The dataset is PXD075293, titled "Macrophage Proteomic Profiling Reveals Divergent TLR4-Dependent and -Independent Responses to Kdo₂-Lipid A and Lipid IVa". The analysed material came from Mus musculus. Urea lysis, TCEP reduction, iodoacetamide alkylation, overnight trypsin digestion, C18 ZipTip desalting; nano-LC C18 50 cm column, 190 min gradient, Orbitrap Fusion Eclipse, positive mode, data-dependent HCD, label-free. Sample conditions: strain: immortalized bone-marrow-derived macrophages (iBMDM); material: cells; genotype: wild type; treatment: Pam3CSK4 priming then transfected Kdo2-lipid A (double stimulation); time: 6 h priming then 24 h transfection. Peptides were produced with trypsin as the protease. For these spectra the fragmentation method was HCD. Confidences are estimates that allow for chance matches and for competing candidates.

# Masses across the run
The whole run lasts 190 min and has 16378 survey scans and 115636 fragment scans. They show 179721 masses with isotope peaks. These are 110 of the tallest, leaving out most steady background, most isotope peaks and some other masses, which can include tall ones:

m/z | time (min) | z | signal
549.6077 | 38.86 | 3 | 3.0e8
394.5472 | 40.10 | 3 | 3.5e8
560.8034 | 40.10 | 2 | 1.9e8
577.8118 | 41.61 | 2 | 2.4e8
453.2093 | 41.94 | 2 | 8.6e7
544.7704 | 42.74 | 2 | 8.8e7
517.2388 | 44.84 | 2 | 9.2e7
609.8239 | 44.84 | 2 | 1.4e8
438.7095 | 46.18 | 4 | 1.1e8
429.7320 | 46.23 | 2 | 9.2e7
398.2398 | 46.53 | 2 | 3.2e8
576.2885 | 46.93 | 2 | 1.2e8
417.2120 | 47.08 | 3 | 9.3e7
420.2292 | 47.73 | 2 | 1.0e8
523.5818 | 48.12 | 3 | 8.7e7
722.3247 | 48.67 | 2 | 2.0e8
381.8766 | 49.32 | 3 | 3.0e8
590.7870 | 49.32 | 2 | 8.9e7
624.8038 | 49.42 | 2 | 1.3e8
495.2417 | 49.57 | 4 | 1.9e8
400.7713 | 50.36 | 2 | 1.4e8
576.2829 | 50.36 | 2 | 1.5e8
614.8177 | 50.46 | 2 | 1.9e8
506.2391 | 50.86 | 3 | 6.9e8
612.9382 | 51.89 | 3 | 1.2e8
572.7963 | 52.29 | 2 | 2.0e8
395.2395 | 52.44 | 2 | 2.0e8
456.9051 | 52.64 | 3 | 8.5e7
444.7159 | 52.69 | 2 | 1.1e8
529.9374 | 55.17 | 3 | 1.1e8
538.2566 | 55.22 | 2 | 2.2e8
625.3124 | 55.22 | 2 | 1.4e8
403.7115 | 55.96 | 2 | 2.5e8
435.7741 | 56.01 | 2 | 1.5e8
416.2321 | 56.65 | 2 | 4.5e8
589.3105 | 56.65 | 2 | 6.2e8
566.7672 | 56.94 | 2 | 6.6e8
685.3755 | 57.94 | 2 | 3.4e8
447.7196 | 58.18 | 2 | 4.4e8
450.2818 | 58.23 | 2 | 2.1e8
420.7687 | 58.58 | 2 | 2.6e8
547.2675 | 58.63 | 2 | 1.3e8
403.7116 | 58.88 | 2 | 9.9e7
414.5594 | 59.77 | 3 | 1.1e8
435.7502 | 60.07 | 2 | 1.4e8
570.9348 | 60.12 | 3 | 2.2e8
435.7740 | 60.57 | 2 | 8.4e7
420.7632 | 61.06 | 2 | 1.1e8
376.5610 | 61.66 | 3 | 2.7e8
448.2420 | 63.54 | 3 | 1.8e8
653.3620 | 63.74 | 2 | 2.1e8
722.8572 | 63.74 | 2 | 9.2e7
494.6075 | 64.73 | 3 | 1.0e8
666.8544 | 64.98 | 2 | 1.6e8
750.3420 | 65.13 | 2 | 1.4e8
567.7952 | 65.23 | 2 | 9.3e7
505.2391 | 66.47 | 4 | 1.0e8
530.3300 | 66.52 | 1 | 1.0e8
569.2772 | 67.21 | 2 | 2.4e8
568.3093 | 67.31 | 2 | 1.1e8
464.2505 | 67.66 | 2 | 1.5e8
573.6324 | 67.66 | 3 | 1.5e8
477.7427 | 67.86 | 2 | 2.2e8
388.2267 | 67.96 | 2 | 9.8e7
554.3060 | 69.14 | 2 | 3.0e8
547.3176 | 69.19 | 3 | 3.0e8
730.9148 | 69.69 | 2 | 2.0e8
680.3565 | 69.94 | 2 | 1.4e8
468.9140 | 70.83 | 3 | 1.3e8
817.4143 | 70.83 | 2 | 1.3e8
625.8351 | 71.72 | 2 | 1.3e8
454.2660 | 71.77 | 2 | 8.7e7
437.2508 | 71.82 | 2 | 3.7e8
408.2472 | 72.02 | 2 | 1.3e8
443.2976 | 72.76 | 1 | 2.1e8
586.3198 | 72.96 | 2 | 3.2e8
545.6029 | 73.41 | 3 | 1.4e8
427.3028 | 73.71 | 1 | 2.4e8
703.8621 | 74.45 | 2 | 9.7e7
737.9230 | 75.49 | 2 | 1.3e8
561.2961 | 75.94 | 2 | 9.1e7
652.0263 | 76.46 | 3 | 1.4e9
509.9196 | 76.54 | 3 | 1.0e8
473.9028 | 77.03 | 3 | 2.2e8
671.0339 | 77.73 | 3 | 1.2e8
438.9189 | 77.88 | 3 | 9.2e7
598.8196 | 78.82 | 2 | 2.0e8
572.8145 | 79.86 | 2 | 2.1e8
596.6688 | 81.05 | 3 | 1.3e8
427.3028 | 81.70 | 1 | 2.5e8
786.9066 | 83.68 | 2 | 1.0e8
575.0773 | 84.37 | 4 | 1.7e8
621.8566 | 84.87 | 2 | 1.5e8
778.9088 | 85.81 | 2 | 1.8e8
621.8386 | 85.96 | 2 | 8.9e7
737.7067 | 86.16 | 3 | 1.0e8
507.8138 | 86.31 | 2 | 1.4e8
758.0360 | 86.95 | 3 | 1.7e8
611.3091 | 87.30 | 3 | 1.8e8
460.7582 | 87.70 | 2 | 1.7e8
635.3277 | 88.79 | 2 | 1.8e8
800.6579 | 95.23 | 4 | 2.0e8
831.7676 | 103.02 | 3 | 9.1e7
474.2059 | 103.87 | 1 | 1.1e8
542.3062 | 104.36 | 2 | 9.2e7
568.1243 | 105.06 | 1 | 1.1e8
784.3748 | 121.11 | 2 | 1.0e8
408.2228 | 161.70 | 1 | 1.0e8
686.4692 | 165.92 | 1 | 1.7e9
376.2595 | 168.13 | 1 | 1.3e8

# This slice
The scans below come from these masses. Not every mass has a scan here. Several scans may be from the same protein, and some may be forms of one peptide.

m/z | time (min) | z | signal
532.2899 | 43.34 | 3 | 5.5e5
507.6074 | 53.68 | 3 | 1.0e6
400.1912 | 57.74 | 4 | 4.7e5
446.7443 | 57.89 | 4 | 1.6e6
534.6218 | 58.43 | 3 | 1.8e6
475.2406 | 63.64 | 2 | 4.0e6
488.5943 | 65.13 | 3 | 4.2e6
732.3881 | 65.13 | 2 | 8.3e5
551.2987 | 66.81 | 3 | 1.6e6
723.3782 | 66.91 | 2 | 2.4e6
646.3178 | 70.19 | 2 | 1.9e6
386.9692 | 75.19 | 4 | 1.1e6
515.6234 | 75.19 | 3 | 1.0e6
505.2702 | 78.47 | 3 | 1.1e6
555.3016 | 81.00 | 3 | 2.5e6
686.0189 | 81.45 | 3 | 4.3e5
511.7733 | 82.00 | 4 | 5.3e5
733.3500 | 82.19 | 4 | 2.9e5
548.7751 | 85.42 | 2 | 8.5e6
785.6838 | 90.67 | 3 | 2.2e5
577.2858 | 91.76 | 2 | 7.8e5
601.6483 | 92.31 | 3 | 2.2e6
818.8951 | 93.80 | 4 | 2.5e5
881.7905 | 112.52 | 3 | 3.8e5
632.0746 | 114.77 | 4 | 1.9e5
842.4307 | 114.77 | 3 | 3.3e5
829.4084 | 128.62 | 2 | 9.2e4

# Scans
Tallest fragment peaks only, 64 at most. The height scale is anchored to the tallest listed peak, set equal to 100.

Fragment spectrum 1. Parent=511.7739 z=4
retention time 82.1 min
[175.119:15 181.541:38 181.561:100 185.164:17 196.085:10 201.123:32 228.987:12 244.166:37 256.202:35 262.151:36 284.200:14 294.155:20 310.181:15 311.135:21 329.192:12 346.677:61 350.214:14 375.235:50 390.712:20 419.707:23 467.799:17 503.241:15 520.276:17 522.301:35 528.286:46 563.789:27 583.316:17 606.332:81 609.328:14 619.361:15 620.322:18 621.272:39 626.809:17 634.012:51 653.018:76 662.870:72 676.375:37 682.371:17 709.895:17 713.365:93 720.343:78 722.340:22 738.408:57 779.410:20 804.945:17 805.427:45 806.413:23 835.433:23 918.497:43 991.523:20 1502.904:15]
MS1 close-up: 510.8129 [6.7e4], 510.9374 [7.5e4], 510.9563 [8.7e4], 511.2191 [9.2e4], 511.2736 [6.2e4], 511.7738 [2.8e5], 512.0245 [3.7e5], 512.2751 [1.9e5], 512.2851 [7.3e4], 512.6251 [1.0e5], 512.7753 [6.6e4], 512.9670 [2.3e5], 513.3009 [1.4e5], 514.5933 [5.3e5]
What each peak is: y1 +R 175.119 | y2 +S 262.151 | y3 +I 375.235 | y4 +F 522.301 | y5 +P 619.361 | y5 2+ 310.181 | y6 +G 676.375 | y7 +E 805.427 | y8 +L 918.497 | y9 2+ +H 528.286 | y11 2+ +GV 606.332 | y12 2+ +L 662.870 | y16 2+ 804.945 | y19 3+ +GPH 634.012 | y20 3+ +G 653.018 | b8 621.272 | b8 2+ 311.135 | b9 +V 720.343 | b13 2+ 563.789 | b16 2+ +LEG 713.365 | b18 2+ +PF 835.433 | IS internal 201.123 | GVH internal 294.155
Sequence: SGGPHGAGVLGVHLEGPFISR [very high, 99%]
From: N-acetylglucosamine-6-phosphate deacetylase (Amdhd2, Q8JZV7)

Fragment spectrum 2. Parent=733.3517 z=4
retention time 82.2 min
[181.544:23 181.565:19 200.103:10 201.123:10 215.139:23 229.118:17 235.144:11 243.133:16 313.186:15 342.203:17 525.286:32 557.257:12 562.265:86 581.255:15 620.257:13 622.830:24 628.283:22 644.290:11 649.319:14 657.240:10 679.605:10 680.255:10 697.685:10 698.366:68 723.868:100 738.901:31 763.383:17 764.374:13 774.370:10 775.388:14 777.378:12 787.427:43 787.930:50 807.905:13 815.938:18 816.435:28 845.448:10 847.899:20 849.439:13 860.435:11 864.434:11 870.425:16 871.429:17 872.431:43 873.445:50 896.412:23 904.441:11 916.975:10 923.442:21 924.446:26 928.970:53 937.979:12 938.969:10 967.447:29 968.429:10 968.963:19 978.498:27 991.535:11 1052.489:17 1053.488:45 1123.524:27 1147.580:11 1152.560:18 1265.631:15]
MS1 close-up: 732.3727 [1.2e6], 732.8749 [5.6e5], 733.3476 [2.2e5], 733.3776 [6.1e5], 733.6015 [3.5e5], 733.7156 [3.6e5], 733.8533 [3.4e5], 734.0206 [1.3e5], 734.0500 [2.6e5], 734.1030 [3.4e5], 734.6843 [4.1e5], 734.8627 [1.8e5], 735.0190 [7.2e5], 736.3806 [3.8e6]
What each peak is: y7 764.374 | y13 2+ 738.901 | y14 2+ +P 787.427 | y14 3+ 525.286 | y15 2+ +G 815.938 | y16 2+ +D 873.445 | y17 2+ +E 937.979 | y18 3+ +A 649.319 | b5 557.257 | b6 +S 644.290 | y2-NH3 201.123 | y8-NH3 860.435 | y16-H2O 2+ 864.434 | y17-H2O 2+ 928.970 | PEDAED internal 657.240 | y14 2+ 13C 787.930 | y15 2+ 13C 816.435
Sequence: IGEEQSPEDAEDGPPELLFIH[+57.0215]GGHTAK [very low, 20%]; else IGEEQSPEDAEDGPPELLFIHGGH[+57.0215]TAK [very low, 15%]
The peaks do not settle the modification site.
From: Histone-binding protein RBBP4 (Rbbp4, Q60972), if the peptide is right

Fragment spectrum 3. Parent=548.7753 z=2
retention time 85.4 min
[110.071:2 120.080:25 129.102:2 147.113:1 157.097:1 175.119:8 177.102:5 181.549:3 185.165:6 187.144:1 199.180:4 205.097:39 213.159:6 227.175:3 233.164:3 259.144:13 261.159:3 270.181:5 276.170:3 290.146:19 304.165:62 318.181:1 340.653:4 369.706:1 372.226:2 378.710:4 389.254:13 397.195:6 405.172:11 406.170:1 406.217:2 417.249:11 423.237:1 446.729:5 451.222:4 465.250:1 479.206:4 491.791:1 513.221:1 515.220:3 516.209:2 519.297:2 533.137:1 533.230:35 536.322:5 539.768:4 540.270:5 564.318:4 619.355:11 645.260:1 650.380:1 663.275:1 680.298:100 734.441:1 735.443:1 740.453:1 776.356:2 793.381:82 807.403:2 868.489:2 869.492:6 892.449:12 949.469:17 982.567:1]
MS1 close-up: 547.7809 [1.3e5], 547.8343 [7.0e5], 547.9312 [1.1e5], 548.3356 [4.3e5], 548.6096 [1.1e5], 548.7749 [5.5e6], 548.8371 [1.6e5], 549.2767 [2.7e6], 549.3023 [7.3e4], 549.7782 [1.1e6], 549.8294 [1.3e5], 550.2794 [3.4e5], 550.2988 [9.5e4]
What each peak is: y1 +R 175.119 | y2 +D 290.146 | y3 +D 405.172 | y4 +Q 533.230 | y5 +F 680.298 | y5 2+ 340.653 | y6 +L 793.381 | y6 2+ 397.195 | y7 +V 892.449 | y7 2+ 446.729 | y8 +G 949.469 | b2 +FG 205.097 | b3 +V 304.165 | b4 +L 417.249 | b5 +F 564.318 | b7 +QD 807.403 | y4-H2O 515.220 | y4-NH3 516.209 | y5-NH3 663.275 | y6-NH3 776.356 | a2 177.102 | a3 276.170 | a4 389.254 | a5 536.322 | precursor-H2O 2+ 539.768 | GV-CO internal 129.102 | GV internal 157.097 | VL-CO internal 185.165 | VL internal 213.159 | LF-CO internal 233.164 | LF internal 261.159 | GVL internal 270.181 | F immonium 120.080 | precursor-H2O 2+ 13C 540.270
Sequence: FGVLFQDDR [very high, 99%]
From: Costars family protein ABRACL (Abracl, Q4KML4)

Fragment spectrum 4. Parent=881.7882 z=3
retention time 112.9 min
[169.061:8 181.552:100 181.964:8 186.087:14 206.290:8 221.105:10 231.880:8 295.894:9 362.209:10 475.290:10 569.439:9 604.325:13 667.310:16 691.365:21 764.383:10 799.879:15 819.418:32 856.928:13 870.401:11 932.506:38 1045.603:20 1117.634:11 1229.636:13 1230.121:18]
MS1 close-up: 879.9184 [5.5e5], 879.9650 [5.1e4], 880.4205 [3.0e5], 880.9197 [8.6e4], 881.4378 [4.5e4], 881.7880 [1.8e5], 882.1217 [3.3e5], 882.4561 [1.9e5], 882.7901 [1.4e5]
What each peak is: y4 475.290 | y5 +E 604.325 | y6 +S 691.365 | y7 +Q 819.418 | y8 +I 932.506 | y9 +L 1045.603 | y22 2+ 1229.636 | b2 +GQ 186.087 | b8 870.401 | b15 2+ 799.879 | b2-NH3 169.061
Sequence: GQQDEALQSLKEAEALIQSEQLSK [high, 90%]
From: Antiviral innate immune response effector IFIT1 (Ifit1, Q64282)

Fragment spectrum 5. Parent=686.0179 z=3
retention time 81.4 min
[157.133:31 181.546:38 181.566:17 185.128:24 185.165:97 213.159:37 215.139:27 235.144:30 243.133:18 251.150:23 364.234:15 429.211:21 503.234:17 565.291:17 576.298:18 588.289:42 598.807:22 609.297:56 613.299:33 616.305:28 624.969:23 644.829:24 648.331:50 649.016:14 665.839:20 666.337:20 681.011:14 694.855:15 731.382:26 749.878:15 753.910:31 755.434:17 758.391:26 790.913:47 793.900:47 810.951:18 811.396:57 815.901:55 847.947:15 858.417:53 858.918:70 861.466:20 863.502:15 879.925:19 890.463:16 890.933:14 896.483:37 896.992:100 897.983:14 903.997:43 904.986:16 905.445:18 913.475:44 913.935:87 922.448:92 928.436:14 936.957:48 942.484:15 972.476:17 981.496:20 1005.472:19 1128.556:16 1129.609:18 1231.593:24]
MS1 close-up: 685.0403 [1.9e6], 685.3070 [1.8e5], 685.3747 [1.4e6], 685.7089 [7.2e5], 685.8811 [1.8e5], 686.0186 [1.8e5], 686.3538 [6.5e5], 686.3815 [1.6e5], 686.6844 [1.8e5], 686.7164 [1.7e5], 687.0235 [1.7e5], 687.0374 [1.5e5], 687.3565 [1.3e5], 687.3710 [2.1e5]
What each peak is: y7 942.484 | y10 +AAM[+15.9949] 1231.593 | y10 2+ 616.305 | y11 2+ +V 665.839 | y14 2+ +GAQ 793.900 | y15 2+ +E 858.417 | y16 2+ +Q 922.448 | b2 +LV 213.159 | b9 896.483 | y16-NH3 2+ 913.935 | a2 185.165 | y11 2+ 13C 666.337 | y15 2+ 13C 858.918
Sequence: LVQEGAQVAAM[+15.9949]DLYEFKK [high, 90%]
From: DNA dC->dU-editing enzyme APOBEC-3 (Apobec3, Q99J72)

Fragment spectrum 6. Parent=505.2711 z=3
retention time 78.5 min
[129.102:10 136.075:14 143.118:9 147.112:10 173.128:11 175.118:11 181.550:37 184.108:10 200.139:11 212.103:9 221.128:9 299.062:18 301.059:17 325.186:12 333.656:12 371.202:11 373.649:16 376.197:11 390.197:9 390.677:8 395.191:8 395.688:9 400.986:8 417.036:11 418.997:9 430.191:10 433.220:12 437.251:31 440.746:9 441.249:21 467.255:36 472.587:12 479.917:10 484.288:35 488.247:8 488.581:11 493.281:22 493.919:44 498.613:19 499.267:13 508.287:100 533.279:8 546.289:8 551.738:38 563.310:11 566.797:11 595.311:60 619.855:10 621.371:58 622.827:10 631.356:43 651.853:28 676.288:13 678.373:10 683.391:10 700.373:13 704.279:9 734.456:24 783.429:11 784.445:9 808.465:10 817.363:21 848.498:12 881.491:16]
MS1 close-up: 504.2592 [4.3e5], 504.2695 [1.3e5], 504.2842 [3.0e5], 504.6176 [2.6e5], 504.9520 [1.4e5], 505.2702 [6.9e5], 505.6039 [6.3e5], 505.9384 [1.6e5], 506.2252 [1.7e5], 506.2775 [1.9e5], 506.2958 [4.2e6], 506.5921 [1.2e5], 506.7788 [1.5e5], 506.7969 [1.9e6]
What each peak is: y1 +R 175.118 | y3 +YV 437.251 | y4 +A 508.287 | y5 +L 621.371 | y6 +L 734.456 | y7 +N 848.498 | y8 2+ +H 493.281 | y9 2+ +M[+15.9949] 566.797 | y10 2+ +G 595.311 | y11 2+ +L 651.853 | y12 2+ +P 700.373 | y12 3+ 467.255 | b2 +NP 212.103 | b3 +L 325.186 | b6 2+ +GM[+15.9949]H 333.656 | b7 2+ +N 390.677 | y10-CH4SO 2+ 563.310 | y11-CH4SO 2+ 619.855 | a2 184.108 | precursor-H2O 3+ 499.267 | Y immonium 136.075
Sequence: NPLGM[+15.9949]HNLLAYVR [very high, 99%]
From: Antiviral innate immune response effector IFIT1 (Ifit1, Q64282)

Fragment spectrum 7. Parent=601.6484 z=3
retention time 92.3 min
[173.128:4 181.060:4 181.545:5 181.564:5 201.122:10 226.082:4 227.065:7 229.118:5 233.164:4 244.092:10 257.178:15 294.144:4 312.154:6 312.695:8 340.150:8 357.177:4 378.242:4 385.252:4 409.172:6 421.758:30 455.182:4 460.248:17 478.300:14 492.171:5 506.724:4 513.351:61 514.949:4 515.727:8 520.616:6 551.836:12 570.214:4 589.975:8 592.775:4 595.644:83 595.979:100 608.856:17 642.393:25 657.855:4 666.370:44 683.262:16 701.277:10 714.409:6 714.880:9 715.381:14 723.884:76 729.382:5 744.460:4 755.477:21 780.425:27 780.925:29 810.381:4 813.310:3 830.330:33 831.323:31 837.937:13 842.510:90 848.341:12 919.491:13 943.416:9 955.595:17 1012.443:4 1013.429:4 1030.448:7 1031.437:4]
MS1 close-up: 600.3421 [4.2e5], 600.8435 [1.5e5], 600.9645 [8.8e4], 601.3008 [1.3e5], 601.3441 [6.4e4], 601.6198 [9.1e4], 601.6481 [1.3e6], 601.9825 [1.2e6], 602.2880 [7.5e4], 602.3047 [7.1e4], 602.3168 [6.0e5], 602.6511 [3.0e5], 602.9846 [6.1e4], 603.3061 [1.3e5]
What each peak is: y4 513.351 | y4 2+ 257.178 | y5 +E 642.393 | y6 +L 755.477 | y6 2+ 378.242 | y7 +S 842.510 | y7 2+ 421.758 | y8 +I 955.595 | y8 2+ 478.300 | y9 2+ +F 551.836 | y10 2+ +N 608.856 | y11 2+ +D 666.370 | y12 2+ +D 723.884 | y13 2+ +L 780.425 | y13 3+ 520.616 | y14 2+ +D 837.937 | b2 +QD 244.092 | b3 +L 357.177 | b6 +DDN 701.277 | b7 +F 848.341 | y5-H2O 2+ 312.695 | y11-NH3 2+ 657.855 | y12-H2O 2+ 714.880 | b2-H2O 226.082 | b2-NH3 227.065 | b3-NH3 340.150 | b4-NH3 455.182 | b6-H2O 683.262 | b7-H2O 830.330 | b7-NH3 831.323 | b8-H2O 943.416 | b9-H2O 1030.448 | b9-NH3 1031.437 | precursor-H2O 3+ 595.644 | IS-CO internal 173.128 | IS internal 201.122 | DL internal 229.118 | DDNF internal 492.171 | precursor-H2O 3+ 13C 595.979 | y12-H2O 2+ 13C 715.381 | y13 2+ 13C 780.925
Sequence: QDLDDNFISLEPLRK [very high, 99%]
From: Antiviral innate immune response effector IFIT1 (Ifit1, Q64282)

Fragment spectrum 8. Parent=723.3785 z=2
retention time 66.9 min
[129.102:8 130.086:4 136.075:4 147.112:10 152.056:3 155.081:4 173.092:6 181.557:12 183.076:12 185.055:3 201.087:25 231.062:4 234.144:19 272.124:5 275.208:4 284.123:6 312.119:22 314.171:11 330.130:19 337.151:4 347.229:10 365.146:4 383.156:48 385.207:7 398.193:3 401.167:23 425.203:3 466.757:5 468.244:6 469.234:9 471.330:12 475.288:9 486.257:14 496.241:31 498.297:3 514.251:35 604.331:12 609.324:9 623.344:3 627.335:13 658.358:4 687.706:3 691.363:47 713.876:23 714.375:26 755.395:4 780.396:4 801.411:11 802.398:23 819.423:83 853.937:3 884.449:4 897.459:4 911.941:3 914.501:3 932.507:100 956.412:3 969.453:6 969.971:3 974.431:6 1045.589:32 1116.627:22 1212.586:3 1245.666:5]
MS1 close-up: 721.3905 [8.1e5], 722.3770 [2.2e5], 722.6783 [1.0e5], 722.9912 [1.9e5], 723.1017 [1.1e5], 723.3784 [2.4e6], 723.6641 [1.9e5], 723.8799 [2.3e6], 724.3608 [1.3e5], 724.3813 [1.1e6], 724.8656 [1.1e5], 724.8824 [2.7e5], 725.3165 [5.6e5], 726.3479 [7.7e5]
Compared with scan 4, this peptide measures about 1197.60 Da lighter. Shared peaks include that scan's y4, y5, y6, y7, y8 and y9.
What each peak is: y1 +K 147.112 | y2 +S 234.144 | y3 +L 347.229 | y4 +Q 475.288 | y5 +E 604.331 | y6 +S 691.363 | y7 +Q 819.423 | y8 +I 932.507 | y8 2+ 466.757 | y9 +L 1045.589 | y10 +A 1116.627 | y11 +E 1245.666 | y11 2+ 623.344 | b2 +EA 201.087 | b3 +E 330.130 | b4 +A 401.167 | b5 +L 514.251 | b6 +I 627.335 | b7 +Q 755.395 | y1-H2O 129.102 | y1-NH3 130.086 | y7-H2O 801.411 | y7-NH3 802.398 | y8-H2O 914.501 | b2-H2O 183.076 | b3-H2O 312.119 | b4-H2O 383.156 | b5-H2O 496.241 | b6-H2O 609.324 | a2 173.092 | a5 486.257 | precursor-H2O 2+ 714.375 | AEA internal 272.124 | EAL internal 314.171 | AEAL internal 385.207
Sequence: EAEALIQSEQLSK [very high, 99%]
From: Antiviral innate immune response effector IFIT1 (Ifit1, Q64282)

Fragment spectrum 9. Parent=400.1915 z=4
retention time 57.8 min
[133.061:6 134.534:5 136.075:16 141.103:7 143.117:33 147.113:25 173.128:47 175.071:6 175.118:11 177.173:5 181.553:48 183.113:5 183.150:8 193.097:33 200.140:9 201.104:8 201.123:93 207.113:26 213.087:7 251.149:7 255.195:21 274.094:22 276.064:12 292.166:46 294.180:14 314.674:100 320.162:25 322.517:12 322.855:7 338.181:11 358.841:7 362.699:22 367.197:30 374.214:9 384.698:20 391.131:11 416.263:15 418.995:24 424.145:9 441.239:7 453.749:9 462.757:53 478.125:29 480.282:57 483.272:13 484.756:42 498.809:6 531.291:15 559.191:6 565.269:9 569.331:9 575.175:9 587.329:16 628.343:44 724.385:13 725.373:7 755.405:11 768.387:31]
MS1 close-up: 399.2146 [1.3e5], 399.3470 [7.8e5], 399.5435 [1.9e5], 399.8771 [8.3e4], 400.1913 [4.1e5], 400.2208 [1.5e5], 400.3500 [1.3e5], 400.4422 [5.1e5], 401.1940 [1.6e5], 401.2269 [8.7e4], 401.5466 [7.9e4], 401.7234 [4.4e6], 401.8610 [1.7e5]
What each peak is: y1 +K 147.113 | y2 +F 294.180 | y5 +HGV 587.329 | y6 +H 724.385 | y6 2+ 362.699 | y8 2+ +SL 462.757 | y10 3+ +PV 374.214 | b2 +DC[+57.0215] 276.064 | b4 +DS 478.125 | b5 +P 575.175 | y8-H2O 2+ 453.749
Sequence: DC[+57.0215]DSPVSLHHGVFK [very high, 99%]
From: DNA dC->dU-editing enzyme APOBEC-3 (Apobec3, Q99J72)

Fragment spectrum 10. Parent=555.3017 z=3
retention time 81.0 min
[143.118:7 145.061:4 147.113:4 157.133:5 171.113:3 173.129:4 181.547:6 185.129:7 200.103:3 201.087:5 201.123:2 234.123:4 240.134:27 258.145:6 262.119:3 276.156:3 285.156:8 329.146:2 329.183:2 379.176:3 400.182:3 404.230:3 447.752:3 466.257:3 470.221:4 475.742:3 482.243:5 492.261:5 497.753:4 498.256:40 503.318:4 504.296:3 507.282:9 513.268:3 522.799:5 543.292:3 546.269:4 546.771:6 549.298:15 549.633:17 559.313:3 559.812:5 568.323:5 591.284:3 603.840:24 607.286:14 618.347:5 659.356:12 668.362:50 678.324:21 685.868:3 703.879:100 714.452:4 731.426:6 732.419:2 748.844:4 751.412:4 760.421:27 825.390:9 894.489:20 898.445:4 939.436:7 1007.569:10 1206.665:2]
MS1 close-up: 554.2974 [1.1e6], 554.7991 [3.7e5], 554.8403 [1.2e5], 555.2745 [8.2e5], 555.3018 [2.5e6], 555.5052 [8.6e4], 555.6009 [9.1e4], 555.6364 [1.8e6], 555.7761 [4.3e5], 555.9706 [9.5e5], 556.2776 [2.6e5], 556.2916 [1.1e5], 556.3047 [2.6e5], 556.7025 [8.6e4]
What each peak is: y1 +K 147.113 | y2 +E 276.156 | y4 +KV 503.318 | y5 +D 618.347 | y6 +L 731.426 | y7 +Y 894.489 | y7 2+ 447.752 | y8 +I 1007.569 | y8 2+ 504.296 | y9 2+ +Q 568.323 | y10 +A 1206.665 | y10 2+ 603.840 | y11 2+ +E 668.362 | y12 2+ +A 703.879 | y13 2+ +L 760.421 | y13 3+ 507.282 | b2 +GS 145.061 | b3 +L 258.145 | b4 +A 329.183 | y9-H2O 2+ 559.313 | y9-NH3 2+ 559.812 | y11-H2O 2+ 659.356 | y13-H2O 2+ 751.412 | b3-H2O 240.134 | b13-H2O 2+ 685.868 | precursor-H2O 3+ 549.298 | precursor-NH3 3+ 549.633 | LA-CO internal 157.133 | SL-CO internal 173.129 | LA internal 185.129 | AQ internal 200.103 | AE internal 201.087 | SL internal 201.123 | EAQ internal 329.146 | AEAQ internal 400.182
Sequence: GSLAEAQIYLDKVEK [very high, 99%]
From: Antiviral innate immune response effector IFIT1 (Ifit1, Q64282)

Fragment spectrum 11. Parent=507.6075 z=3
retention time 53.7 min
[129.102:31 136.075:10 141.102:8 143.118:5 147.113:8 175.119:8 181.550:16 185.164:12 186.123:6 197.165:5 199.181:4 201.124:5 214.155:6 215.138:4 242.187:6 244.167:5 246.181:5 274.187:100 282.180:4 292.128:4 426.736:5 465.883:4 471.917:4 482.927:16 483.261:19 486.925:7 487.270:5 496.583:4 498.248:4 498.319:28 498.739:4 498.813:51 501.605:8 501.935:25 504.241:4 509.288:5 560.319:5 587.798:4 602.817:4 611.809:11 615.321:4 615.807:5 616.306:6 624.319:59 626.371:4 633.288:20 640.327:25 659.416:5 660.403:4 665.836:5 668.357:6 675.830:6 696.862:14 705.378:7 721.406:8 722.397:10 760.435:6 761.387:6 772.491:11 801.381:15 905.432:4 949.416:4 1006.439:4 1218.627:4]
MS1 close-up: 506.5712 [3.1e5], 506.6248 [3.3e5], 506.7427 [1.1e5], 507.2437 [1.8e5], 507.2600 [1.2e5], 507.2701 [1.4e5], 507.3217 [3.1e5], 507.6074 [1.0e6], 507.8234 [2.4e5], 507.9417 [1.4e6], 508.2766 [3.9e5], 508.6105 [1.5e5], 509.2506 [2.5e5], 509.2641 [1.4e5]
What each peak is: no assignments
Sequence: unknown

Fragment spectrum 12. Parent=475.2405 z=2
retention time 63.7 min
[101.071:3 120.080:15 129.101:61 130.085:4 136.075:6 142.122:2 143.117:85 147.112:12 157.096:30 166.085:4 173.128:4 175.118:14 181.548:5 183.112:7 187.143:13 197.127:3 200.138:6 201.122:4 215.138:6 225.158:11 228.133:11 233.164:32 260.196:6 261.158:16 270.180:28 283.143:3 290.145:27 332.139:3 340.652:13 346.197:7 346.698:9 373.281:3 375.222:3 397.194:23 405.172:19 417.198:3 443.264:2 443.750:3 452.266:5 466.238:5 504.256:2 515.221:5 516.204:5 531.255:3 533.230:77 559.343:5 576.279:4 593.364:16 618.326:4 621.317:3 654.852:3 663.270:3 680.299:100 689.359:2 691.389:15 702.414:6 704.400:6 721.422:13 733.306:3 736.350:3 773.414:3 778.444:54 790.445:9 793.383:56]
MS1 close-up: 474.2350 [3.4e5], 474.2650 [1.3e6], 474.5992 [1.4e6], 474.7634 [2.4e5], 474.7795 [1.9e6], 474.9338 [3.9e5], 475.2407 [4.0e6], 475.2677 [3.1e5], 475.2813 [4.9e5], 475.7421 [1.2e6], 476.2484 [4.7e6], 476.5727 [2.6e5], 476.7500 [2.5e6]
Relative to scan 3, this peptide measures about 147.07 Da lighter. Shared peaks include scan 3's y1, y2, y3, y4, y5, y5 2+, y6 and y6 2+. Shifted by that mass: scan 3's b3 to 157.096 (b2 here), b4 to 270.180 (b3 here).
What each peak is: y1 +R 175.118 | y2 +D 290.145 | y3 +D 405.172 | y4 +Q 533.230 | y5 +F 680.299 | y5 2+ 340.652 | y6 +L 793.383 | y6 2+ 397.194 | b2 +GV 157.096 | b3 +L 270.180 | y4-H2O 515.221 | y4-NH3 516.204 | y5-NH3 663.270 | y5-NH3 2+ 332.139 | a2 129.101 | precursor-H2O 2+ 466.238 | LF-CO internal 233.164 | LF internal 261.158 | Q immonium 101.071 | F immonium 120.080
Sequence: GVLFQDDR [very high, 99%]
From: Costars family protein ABRACL (Abracl, Q4KML4)

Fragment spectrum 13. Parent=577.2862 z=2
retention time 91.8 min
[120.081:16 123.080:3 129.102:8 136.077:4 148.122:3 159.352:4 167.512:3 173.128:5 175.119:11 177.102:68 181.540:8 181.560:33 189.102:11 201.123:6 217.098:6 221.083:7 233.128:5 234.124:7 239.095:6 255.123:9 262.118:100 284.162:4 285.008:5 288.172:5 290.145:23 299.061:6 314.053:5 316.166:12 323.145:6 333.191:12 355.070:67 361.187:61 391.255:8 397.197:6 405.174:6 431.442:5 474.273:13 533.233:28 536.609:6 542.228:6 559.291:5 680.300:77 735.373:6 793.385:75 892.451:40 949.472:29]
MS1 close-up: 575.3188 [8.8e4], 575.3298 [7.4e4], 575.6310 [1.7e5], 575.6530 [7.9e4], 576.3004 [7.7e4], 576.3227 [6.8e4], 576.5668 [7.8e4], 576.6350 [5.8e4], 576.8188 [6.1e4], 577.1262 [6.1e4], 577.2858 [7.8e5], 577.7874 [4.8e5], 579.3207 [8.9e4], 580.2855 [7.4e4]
Against scan 3, the neutral mass is about 57.02 Da heavier. Recurring here: that scan's y2, y3, y4, y5, y6, y6 2+, y7 and y8. Shifted by that mass: scan 3's b2 to 262.118, b3 to 361.187, b4 to 474.273.
What each peak is: y1 +R 175.119 | y2 +D 290.145 | y3 +D 405.174 | y4 +Q 533.233 | y5 +F 680.300 | y6 +L 793.385 | y6 2+ 397.197 | y7 +V 892.451 | y8 +G 949.472 | b2 +[+57.0215]-FG 262.118 | b3 +V 361.187 | b4 +L 474.273 | a1 177.102 | a2 234.124 | a3 333.191 | F immonium 120.081
Sequence: [+57.0215]-FGVLFQDDR [high, 90%]
From: Costars family protein ABRACL (Abracl, Q4KML4)

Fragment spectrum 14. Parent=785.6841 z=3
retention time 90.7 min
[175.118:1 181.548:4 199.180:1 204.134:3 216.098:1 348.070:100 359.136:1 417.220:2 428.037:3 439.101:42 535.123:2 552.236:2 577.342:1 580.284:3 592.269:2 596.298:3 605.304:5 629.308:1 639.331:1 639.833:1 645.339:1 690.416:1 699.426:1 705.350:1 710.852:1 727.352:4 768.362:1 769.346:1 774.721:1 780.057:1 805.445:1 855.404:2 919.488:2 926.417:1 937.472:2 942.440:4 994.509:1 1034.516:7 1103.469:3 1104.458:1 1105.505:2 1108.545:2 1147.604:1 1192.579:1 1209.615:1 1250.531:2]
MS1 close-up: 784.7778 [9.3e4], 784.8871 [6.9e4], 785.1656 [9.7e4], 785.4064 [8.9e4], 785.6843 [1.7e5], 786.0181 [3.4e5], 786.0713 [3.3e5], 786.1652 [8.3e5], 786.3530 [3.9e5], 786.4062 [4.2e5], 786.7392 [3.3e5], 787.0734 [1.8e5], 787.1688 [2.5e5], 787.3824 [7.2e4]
What each peak is: y1 +R 175.118 | y3 +NQ 417.220 | y4 +Y 580.284 | y5 +F 727.352 | y6 +Q 855.404 | y7 +S 942.440 | y8 +Y 1105.505 | b5 629.308 | b9 1103.469 | b9 2+ 552.236 | b10 +F 1250.531
Sequence: RM[+15.9949]DPLSEEEFYSQFYNQR [high, 90%]
From: DNA dC->dU-editing enzyme APOBEC-3 (Apobec3, Q99J72)

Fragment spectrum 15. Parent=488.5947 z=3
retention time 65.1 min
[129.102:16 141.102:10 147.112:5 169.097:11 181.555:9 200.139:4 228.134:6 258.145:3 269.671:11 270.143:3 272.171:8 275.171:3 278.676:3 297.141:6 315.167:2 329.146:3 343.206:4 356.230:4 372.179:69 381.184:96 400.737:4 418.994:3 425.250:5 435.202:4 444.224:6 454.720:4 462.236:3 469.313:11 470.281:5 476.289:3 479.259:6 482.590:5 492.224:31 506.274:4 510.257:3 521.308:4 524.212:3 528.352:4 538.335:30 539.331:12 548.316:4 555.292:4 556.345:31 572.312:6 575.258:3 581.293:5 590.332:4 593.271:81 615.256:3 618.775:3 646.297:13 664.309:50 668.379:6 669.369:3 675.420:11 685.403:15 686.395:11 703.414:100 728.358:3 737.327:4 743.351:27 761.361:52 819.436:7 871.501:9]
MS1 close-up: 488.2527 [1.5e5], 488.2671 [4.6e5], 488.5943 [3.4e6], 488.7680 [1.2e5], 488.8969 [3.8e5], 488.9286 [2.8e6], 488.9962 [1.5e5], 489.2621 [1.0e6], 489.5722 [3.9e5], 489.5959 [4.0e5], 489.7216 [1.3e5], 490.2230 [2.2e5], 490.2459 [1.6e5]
What each peak is: y1 +K 147.112 | y2 +Q 275.171 | y3 +C[+57.0215] 435.202 | y4 +G 492.224 | y5 +T 593.271 | y5 2+ 297.141 | y6 +A 664.309 | y7 +P 761.361 | y7 2+ 381.184 | y8 2+ +F 454.720 | b3 +KLN 356.230 | b4 +I 469.313 | b5 +S 556.345 | b5 2+ 278.676 | b6 +F 703.414 | b7 2+ +P 400.737 | b8 +A 871.501 | y1-H2O 129.102 | y2-NH3 258.145 | y5-H2O 575.258 | y6-H2O 646.297 | y7-H2O 743.351 | y7-H2O 2+ 372.179 | b5-H2O 538.335 | b5-H2O 2+ 269.671 | b6-H2O 685.403 | b6-H2O 2+ 343.206 | a5 528.352 | a6 675.420 | precursor-H2O 3+ 482.590 | PA-CO internal 141.102 | PA internal 169.097 | LN-CO internal 200.139 | LN internal 228.134 | PAT internal 270.143 | NIS internal 315.167 | NISF internal 462.236 | PATGC[+57.0215]Q internal 615.256
Sequence: KLNISFPATGC[+57.0215]QK [very high, 99%]
From: Small ribosomal subunit protein eS6 (Rps6, P62754)

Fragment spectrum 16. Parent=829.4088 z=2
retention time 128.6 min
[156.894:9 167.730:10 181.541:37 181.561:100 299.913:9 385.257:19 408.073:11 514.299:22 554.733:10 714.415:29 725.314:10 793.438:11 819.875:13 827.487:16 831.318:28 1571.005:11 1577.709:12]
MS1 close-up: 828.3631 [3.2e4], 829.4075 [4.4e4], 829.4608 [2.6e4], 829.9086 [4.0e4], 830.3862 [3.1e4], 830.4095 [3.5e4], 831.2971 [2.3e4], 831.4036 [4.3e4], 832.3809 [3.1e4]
What each peak is: y3 +PLR 385.257 | y4 +E 514.299 | y6 +SL 714.415 | y7 +I 827.487 | b7 831.318
Sequence: [-17.0265]-QDLDDNFISLEPLR [high, 90%]
From: Antiviral innate immune response effector IFIT1 (Ifit1, Q64282)

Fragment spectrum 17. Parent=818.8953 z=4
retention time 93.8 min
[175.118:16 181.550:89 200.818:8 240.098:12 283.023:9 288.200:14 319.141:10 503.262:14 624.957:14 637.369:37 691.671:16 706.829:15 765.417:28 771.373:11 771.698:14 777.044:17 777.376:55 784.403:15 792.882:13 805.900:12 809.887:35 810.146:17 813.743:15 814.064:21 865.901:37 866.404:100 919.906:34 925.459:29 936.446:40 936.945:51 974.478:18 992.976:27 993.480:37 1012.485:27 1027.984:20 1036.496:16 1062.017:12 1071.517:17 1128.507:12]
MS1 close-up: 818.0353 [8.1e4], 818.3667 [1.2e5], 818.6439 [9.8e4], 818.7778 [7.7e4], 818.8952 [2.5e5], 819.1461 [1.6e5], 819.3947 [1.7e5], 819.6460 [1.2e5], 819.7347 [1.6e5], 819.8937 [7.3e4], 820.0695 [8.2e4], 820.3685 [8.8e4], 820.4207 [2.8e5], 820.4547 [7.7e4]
What each peak is: y1 +R 175.118 | y2 +I 288.200 | y5 +SYV 637.369 | y6 +Q 765.417 | y7 +C[+57.0215] 925.459 | y8 +S 1012.485 | b17 2+ 936.446 | b18 2+ +L 992.976 | b19 2+ +S 1036.496 | b13-NH3 2+ 706.829 | b19-NH3 2+ 1027.984 | b20-NH3 2+ 1071.517 | b17 2+ 13C 936.945 | b18 2+ 13C 993.480
Sequence: LQDLGEHVEAEAHIEEALSSTSC[+57.0215]QSYVIR with an M+1 precursor [high, 90%]
From: Antiviral innate immune response effector IFIT1 (Ifit1, Q64282)

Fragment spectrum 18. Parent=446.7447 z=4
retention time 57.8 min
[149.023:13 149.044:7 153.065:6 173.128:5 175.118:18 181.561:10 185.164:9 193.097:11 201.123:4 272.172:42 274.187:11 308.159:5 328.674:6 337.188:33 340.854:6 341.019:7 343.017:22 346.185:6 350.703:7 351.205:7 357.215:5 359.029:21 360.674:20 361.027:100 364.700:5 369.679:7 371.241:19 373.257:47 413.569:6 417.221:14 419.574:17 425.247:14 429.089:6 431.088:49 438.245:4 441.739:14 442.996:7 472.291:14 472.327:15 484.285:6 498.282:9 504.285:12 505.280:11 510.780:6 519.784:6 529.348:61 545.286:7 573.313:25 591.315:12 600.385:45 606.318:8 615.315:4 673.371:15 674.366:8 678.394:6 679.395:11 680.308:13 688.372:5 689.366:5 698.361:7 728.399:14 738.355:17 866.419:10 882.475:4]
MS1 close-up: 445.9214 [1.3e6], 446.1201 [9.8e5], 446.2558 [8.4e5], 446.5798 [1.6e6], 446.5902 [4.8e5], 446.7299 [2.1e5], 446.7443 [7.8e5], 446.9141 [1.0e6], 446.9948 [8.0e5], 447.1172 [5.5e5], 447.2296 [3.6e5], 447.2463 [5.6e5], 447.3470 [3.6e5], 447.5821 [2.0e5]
What each peak is: y1 +R 175.118 | y2 +P 272.172 | y3 +V 371.241 | y4 +T 472.291 | y6 +DT 688.372 | b5 615.315 | b5 2+ 308.159 | b6 +I 728.399 | b6 2+ 364.700 | b8 +PG 882.475 | b8 2+ 441.739 | b9 2+ +L 498.282 | b11 2+ +TD 606.318 | y10-H2O 2+ 519.784 | b13-H2O 2+ 698.361
Sequence: K[+57.0215]GEKDIPGLTDTTVPR [very low, 20%]; else KGEK[+57.0215]DIPGLTDTTVPR [very low, 20%]; else [+57.0215]-KGEKDIPGLTDTTVPR [very low, 15%]; else KGE[+57.0215]KDIPGLTDTTVPR [very low, 10%]
The peaks do not settle the modification site.
From: Small ribosomal subunit protein eS6 (Rps6, P62754), if the peptide is right

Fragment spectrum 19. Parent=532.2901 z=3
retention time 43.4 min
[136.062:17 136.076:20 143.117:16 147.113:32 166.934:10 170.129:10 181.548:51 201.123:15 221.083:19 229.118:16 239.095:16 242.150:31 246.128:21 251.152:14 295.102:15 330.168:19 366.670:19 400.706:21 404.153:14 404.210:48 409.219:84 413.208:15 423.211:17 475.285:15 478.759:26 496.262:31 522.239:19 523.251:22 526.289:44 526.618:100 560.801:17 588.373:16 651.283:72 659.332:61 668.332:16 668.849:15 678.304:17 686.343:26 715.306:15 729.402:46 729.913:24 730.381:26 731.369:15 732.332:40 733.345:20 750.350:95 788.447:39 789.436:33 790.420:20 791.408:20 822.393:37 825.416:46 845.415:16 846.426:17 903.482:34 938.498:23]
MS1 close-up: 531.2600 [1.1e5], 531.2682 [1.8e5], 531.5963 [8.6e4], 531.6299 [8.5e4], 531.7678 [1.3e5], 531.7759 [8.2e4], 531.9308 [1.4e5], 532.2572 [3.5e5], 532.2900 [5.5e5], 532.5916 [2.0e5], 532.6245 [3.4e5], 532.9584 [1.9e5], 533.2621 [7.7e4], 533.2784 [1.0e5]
What each peak is: y1 +K 147.113 | y4 +QSL 475.285 | y5 +L 588.373 | y7 +EA 788.447 | y8 +D 903.482 | y13 2+ 729.402 | b2 +HL 251.152 | b7 2+ 404.210 | b10 2+ +EAL 560.801 | b12 2+ +QS 668.332 | b12-H2O 2+ 659.332 | precursor-H2O 3+ 526.289 | precursor-NH3 3+ 526.618
Sequence: HLKGQQDEALQSLK [very high, 99%]
From: Antiviral innate immune response effector IFIT1 (Ifit1, Q64282)

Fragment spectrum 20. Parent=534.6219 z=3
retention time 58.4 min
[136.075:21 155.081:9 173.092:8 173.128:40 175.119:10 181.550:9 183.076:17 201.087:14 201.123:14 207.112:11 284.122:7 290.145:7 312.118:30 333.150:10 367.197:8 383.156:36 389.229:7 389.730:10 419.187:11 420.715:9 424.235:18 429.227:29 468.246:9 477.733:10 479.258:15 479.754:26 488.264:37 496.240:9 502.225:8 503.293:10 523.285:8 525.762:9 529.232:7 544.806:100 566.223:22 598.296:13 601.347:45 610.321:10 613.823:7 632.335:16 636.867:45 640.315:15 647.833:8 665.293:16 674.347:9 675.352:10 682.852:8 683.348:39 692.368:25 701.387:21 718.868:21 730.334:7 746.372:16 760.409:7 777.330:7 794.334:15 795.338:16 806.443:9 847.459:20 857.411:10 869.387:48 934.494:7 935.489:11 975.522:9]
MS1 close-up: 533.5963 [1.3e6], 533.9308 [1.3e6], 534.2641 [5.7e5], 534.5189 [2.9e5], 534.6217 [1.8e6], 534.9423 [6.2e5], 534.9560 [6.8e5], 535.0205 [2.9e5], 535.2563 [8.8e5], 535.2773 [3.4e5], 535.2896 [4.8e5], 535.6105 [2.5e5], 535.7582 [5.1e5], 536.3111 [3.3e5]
Against scan 8, this peptide measures about 156.10 Da heavier. Shared peaks include that scan's b2. Shifted by that mass, divided by the ion's charge: that scan's y6 to 847.459 (y7 here), y7 to 975.522 (y8 here), y8 2+ to 544.806 (y9 2+ here), y11 2+ to 701.387 (y12 2+ here).
What each peak is: y1 +R 175.119 | y7 847.459 | y7 2+ 424.235 | y8 +Q 975.522 | y8 2+ 488.264 | y9 2+ +I 544.806 | y10 2+ +L 601.347 | y11 2+ +A 636.867 | y12 2+ +E 701.387 | b2 +EA 201.087 | y8-H2O 2+ 479.258 | y8-NH3 2+ 479.754 | b2-H2O 183.076 | b3-H2O 312.118 | b4-H2O 383.156 | b5-H2O 496.240 | a2 173.092 | LS-CO internal 173.128 | LS internal 201.123
Sequence: EAEALIQSEQLSKR [very high, 99%]
From: Antiviral innate immune response effector IFIT1 (Ifit1, Q64282)

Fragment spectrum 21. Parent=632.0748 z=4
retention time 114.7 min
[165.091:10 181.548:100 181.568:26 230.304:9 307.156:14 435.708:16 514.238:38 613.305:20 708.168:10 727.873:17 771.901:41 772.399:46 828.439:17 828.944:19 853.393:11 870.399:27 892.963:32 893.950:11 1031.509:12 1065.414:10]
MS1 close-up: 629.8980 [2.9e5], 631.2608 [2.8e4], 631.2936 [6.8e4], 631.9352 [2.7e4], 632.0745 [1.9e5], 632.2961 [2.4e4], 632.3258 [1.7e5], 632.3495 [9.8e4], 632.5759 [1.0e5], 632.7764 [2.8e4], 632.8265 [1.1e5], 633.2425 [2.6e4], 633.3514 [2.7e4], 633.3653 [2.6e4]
What each peak is: y8 1031.509 | y13 2+ 771.901 | y14 2+ +L 828.439 | y15 2+ +E 892.963 | b4 514.238 | b5 +V 613.305 | b5 2+ 307.156 | b7 +QE 870.399 | b7 2+ 435.708 | y12-NH3 2+ 727.873 | y13 2+ 13C 772.399 | y14 2+ 13C 828.944
Sequence: RQDNVQELAQQAIHEFQETLK [high, 90%]
From: Antiviral innate immune response effector IFIT1 (Ifit1, Q64282)

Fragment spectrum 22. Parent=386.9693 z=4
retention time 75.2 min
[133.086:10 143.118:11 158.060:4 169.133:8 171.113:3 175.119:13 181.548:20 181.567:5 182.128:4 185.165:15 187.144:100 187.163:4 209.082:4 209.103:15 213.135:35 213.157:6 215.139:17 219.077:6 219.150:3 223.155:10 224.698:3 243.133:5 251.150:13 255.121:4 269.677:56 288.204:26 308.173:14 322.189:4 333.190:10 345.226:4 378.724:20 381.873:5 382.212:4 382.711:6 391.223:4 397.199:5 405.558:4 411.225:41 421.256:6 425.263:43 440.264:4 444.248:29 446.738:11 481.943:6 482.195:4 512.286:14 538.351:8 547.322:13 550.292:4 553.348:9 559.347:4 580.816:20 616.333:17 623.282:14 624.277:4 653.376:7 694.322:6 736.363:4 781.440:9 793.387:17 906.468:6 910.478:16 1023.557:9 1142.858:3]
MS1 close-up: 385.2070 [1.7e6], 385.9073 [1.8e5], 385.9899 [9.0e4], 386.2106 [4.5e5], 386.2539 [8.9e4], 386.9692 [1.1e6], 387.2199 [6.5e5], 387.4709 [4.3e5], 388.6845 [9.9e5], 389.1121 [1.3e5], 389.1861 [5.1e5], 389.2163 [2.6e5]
What each peak is: y1 +R 175.119 | y2 +L 288.204 | y3 +H 425.263 | y3 2+ 213.135 | y4 +I 538.351 | y4 2+ 269.677 | y5 +D 653.376 | y6 +Q 781.440 | y6 2+ 391.223 | y7 +E 910.478 | y8 +I 1023.557 | y8 2+ 512.286 | y9 2+ +H 580.816 | y10 2+ +A 616.333 | y10 3+ 411.225 | y11 3+ +V 444.248 | y12 3+ +L 481.943 | b2 +TL 215.139 | y6-H2O 2+ 382.212 | y7-H2O 2+ 446.738 | a2 187.144 | precursor-NH3 4+ 382.711 | VA-CO internal 143.118 | VA internal 171.113 | AH internal 209.103 | HI-CO internal 223.155 | IE internal 243.133 | HI internal 251.150 | VAH internal 308.173 | AHI internal 322.189 | LVAH internal 421.256
Sequence: TLVAHIEQDIHLR [very high, 99%]
From: Antiviral innate immune response effector IFIT1 (Ifit1, Q64282)

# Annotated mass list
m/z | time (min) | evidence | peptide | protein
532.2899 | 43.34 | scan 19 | HLKGQQDEALQSLK | Ifit1
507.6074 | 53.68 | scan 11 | unknown | -
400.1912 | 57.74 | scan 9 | DC[+57.0215]DSPVSLHHGVFK | Apobec3
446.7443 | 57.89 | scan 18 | K[+57.0215]GEKDIPGLTDTTVPR (only a guess) | Rps6, if the peptide is right
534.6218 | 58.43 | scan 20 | EAEALIQSEQLSKR | Ifit1
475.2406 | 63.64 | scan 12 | GVLFQDDR | Abracl
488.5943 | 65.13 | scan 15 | KLNISFPATGC[+57.0215]QK | Rps6
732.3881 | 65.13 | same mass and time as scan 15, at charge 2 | KLNISFPATGC[+57.0215]QK | Rps6
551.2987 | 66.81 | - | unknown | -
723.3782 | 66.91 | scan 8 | EAEALIQSEQLSK | Ifit1
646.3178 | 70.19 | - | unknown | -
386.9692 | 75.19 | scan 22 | TLVAHIEQDIHLR | Ifit1
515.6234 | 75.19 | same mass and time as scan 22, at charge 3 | TLVAHIEQDIHLR | Ifit1
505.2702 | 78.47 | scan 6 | NPLGM[+15.9949]HNLLAYVR | Ifit1
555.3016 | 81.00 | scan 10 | GSLAEAQIYLDKVEK | Ifit1
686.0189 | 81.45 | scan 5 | LVQEGAQVAAM[+15.9949]DLYEFKK | Apobec3
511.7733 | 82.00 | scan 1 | SGGPHGAGVLGVHLEGPFISR | Amdhd2
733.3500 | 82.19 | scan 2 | IGEEQSPEDAEDGPPELLFIH[+57.0215]GGHTAK (only a guess) | Rbbp4, if the peptide is right
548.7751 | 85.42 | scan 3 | FGVLFQDDR | Abracl
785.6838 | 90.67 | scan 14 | RM[+15.9949]DPLSEEEFYSQFYNQR | Apobec3
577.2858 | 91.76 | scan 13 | [+57.0215]-FGVLFQDDR | Abracl
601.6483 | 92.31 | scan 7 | QDLDDNFISLEPLRK | Ifit1
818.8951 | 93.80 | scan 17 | LQDLGEHVEAEAHIEEALSSTSC[+57.0215]QSYVIR with an M+1 precursor | Ifit1
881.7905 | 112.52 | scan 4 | GQQDEALQSLKEAEALIQSEQLSK | Ifit1
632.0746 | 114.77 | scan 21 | RQDNVQELAQQAIHEFQETLK | Ifit1
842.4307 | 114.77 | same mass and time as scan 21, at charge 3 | RQDNVQELAQQAIHEFQETLK | Ifit1
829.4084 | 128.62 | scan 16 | [-17.0265]-QDLDDNFISLEPLR | Ifit1

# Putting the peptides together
- Scans 3, 12 and 13: 2 peptides of Costars family protein ABRACL (Abracl, Q4KML4). These scans cover residues 30-38 of its 81 residues.
- Scans 4, 6, 7, 8, 10, 16, 17, 19, 20, 21 and 22: 11 peptides of Antiviral innate immune response effector IFIT1 (Ifit1, Q64282). These scans cover residues 50-90, 106-120, 185-199, 218-246, 303-323 and 360-372 of its 463 residues.
- Scans 5, 9 and 14: 3 peptides of DNA dC->dU-editing enzyme APOBEC-3 (Apobec3, Q99J72). These scans cover residues 63-76, 157-174 and 243-260 of its 440 residues.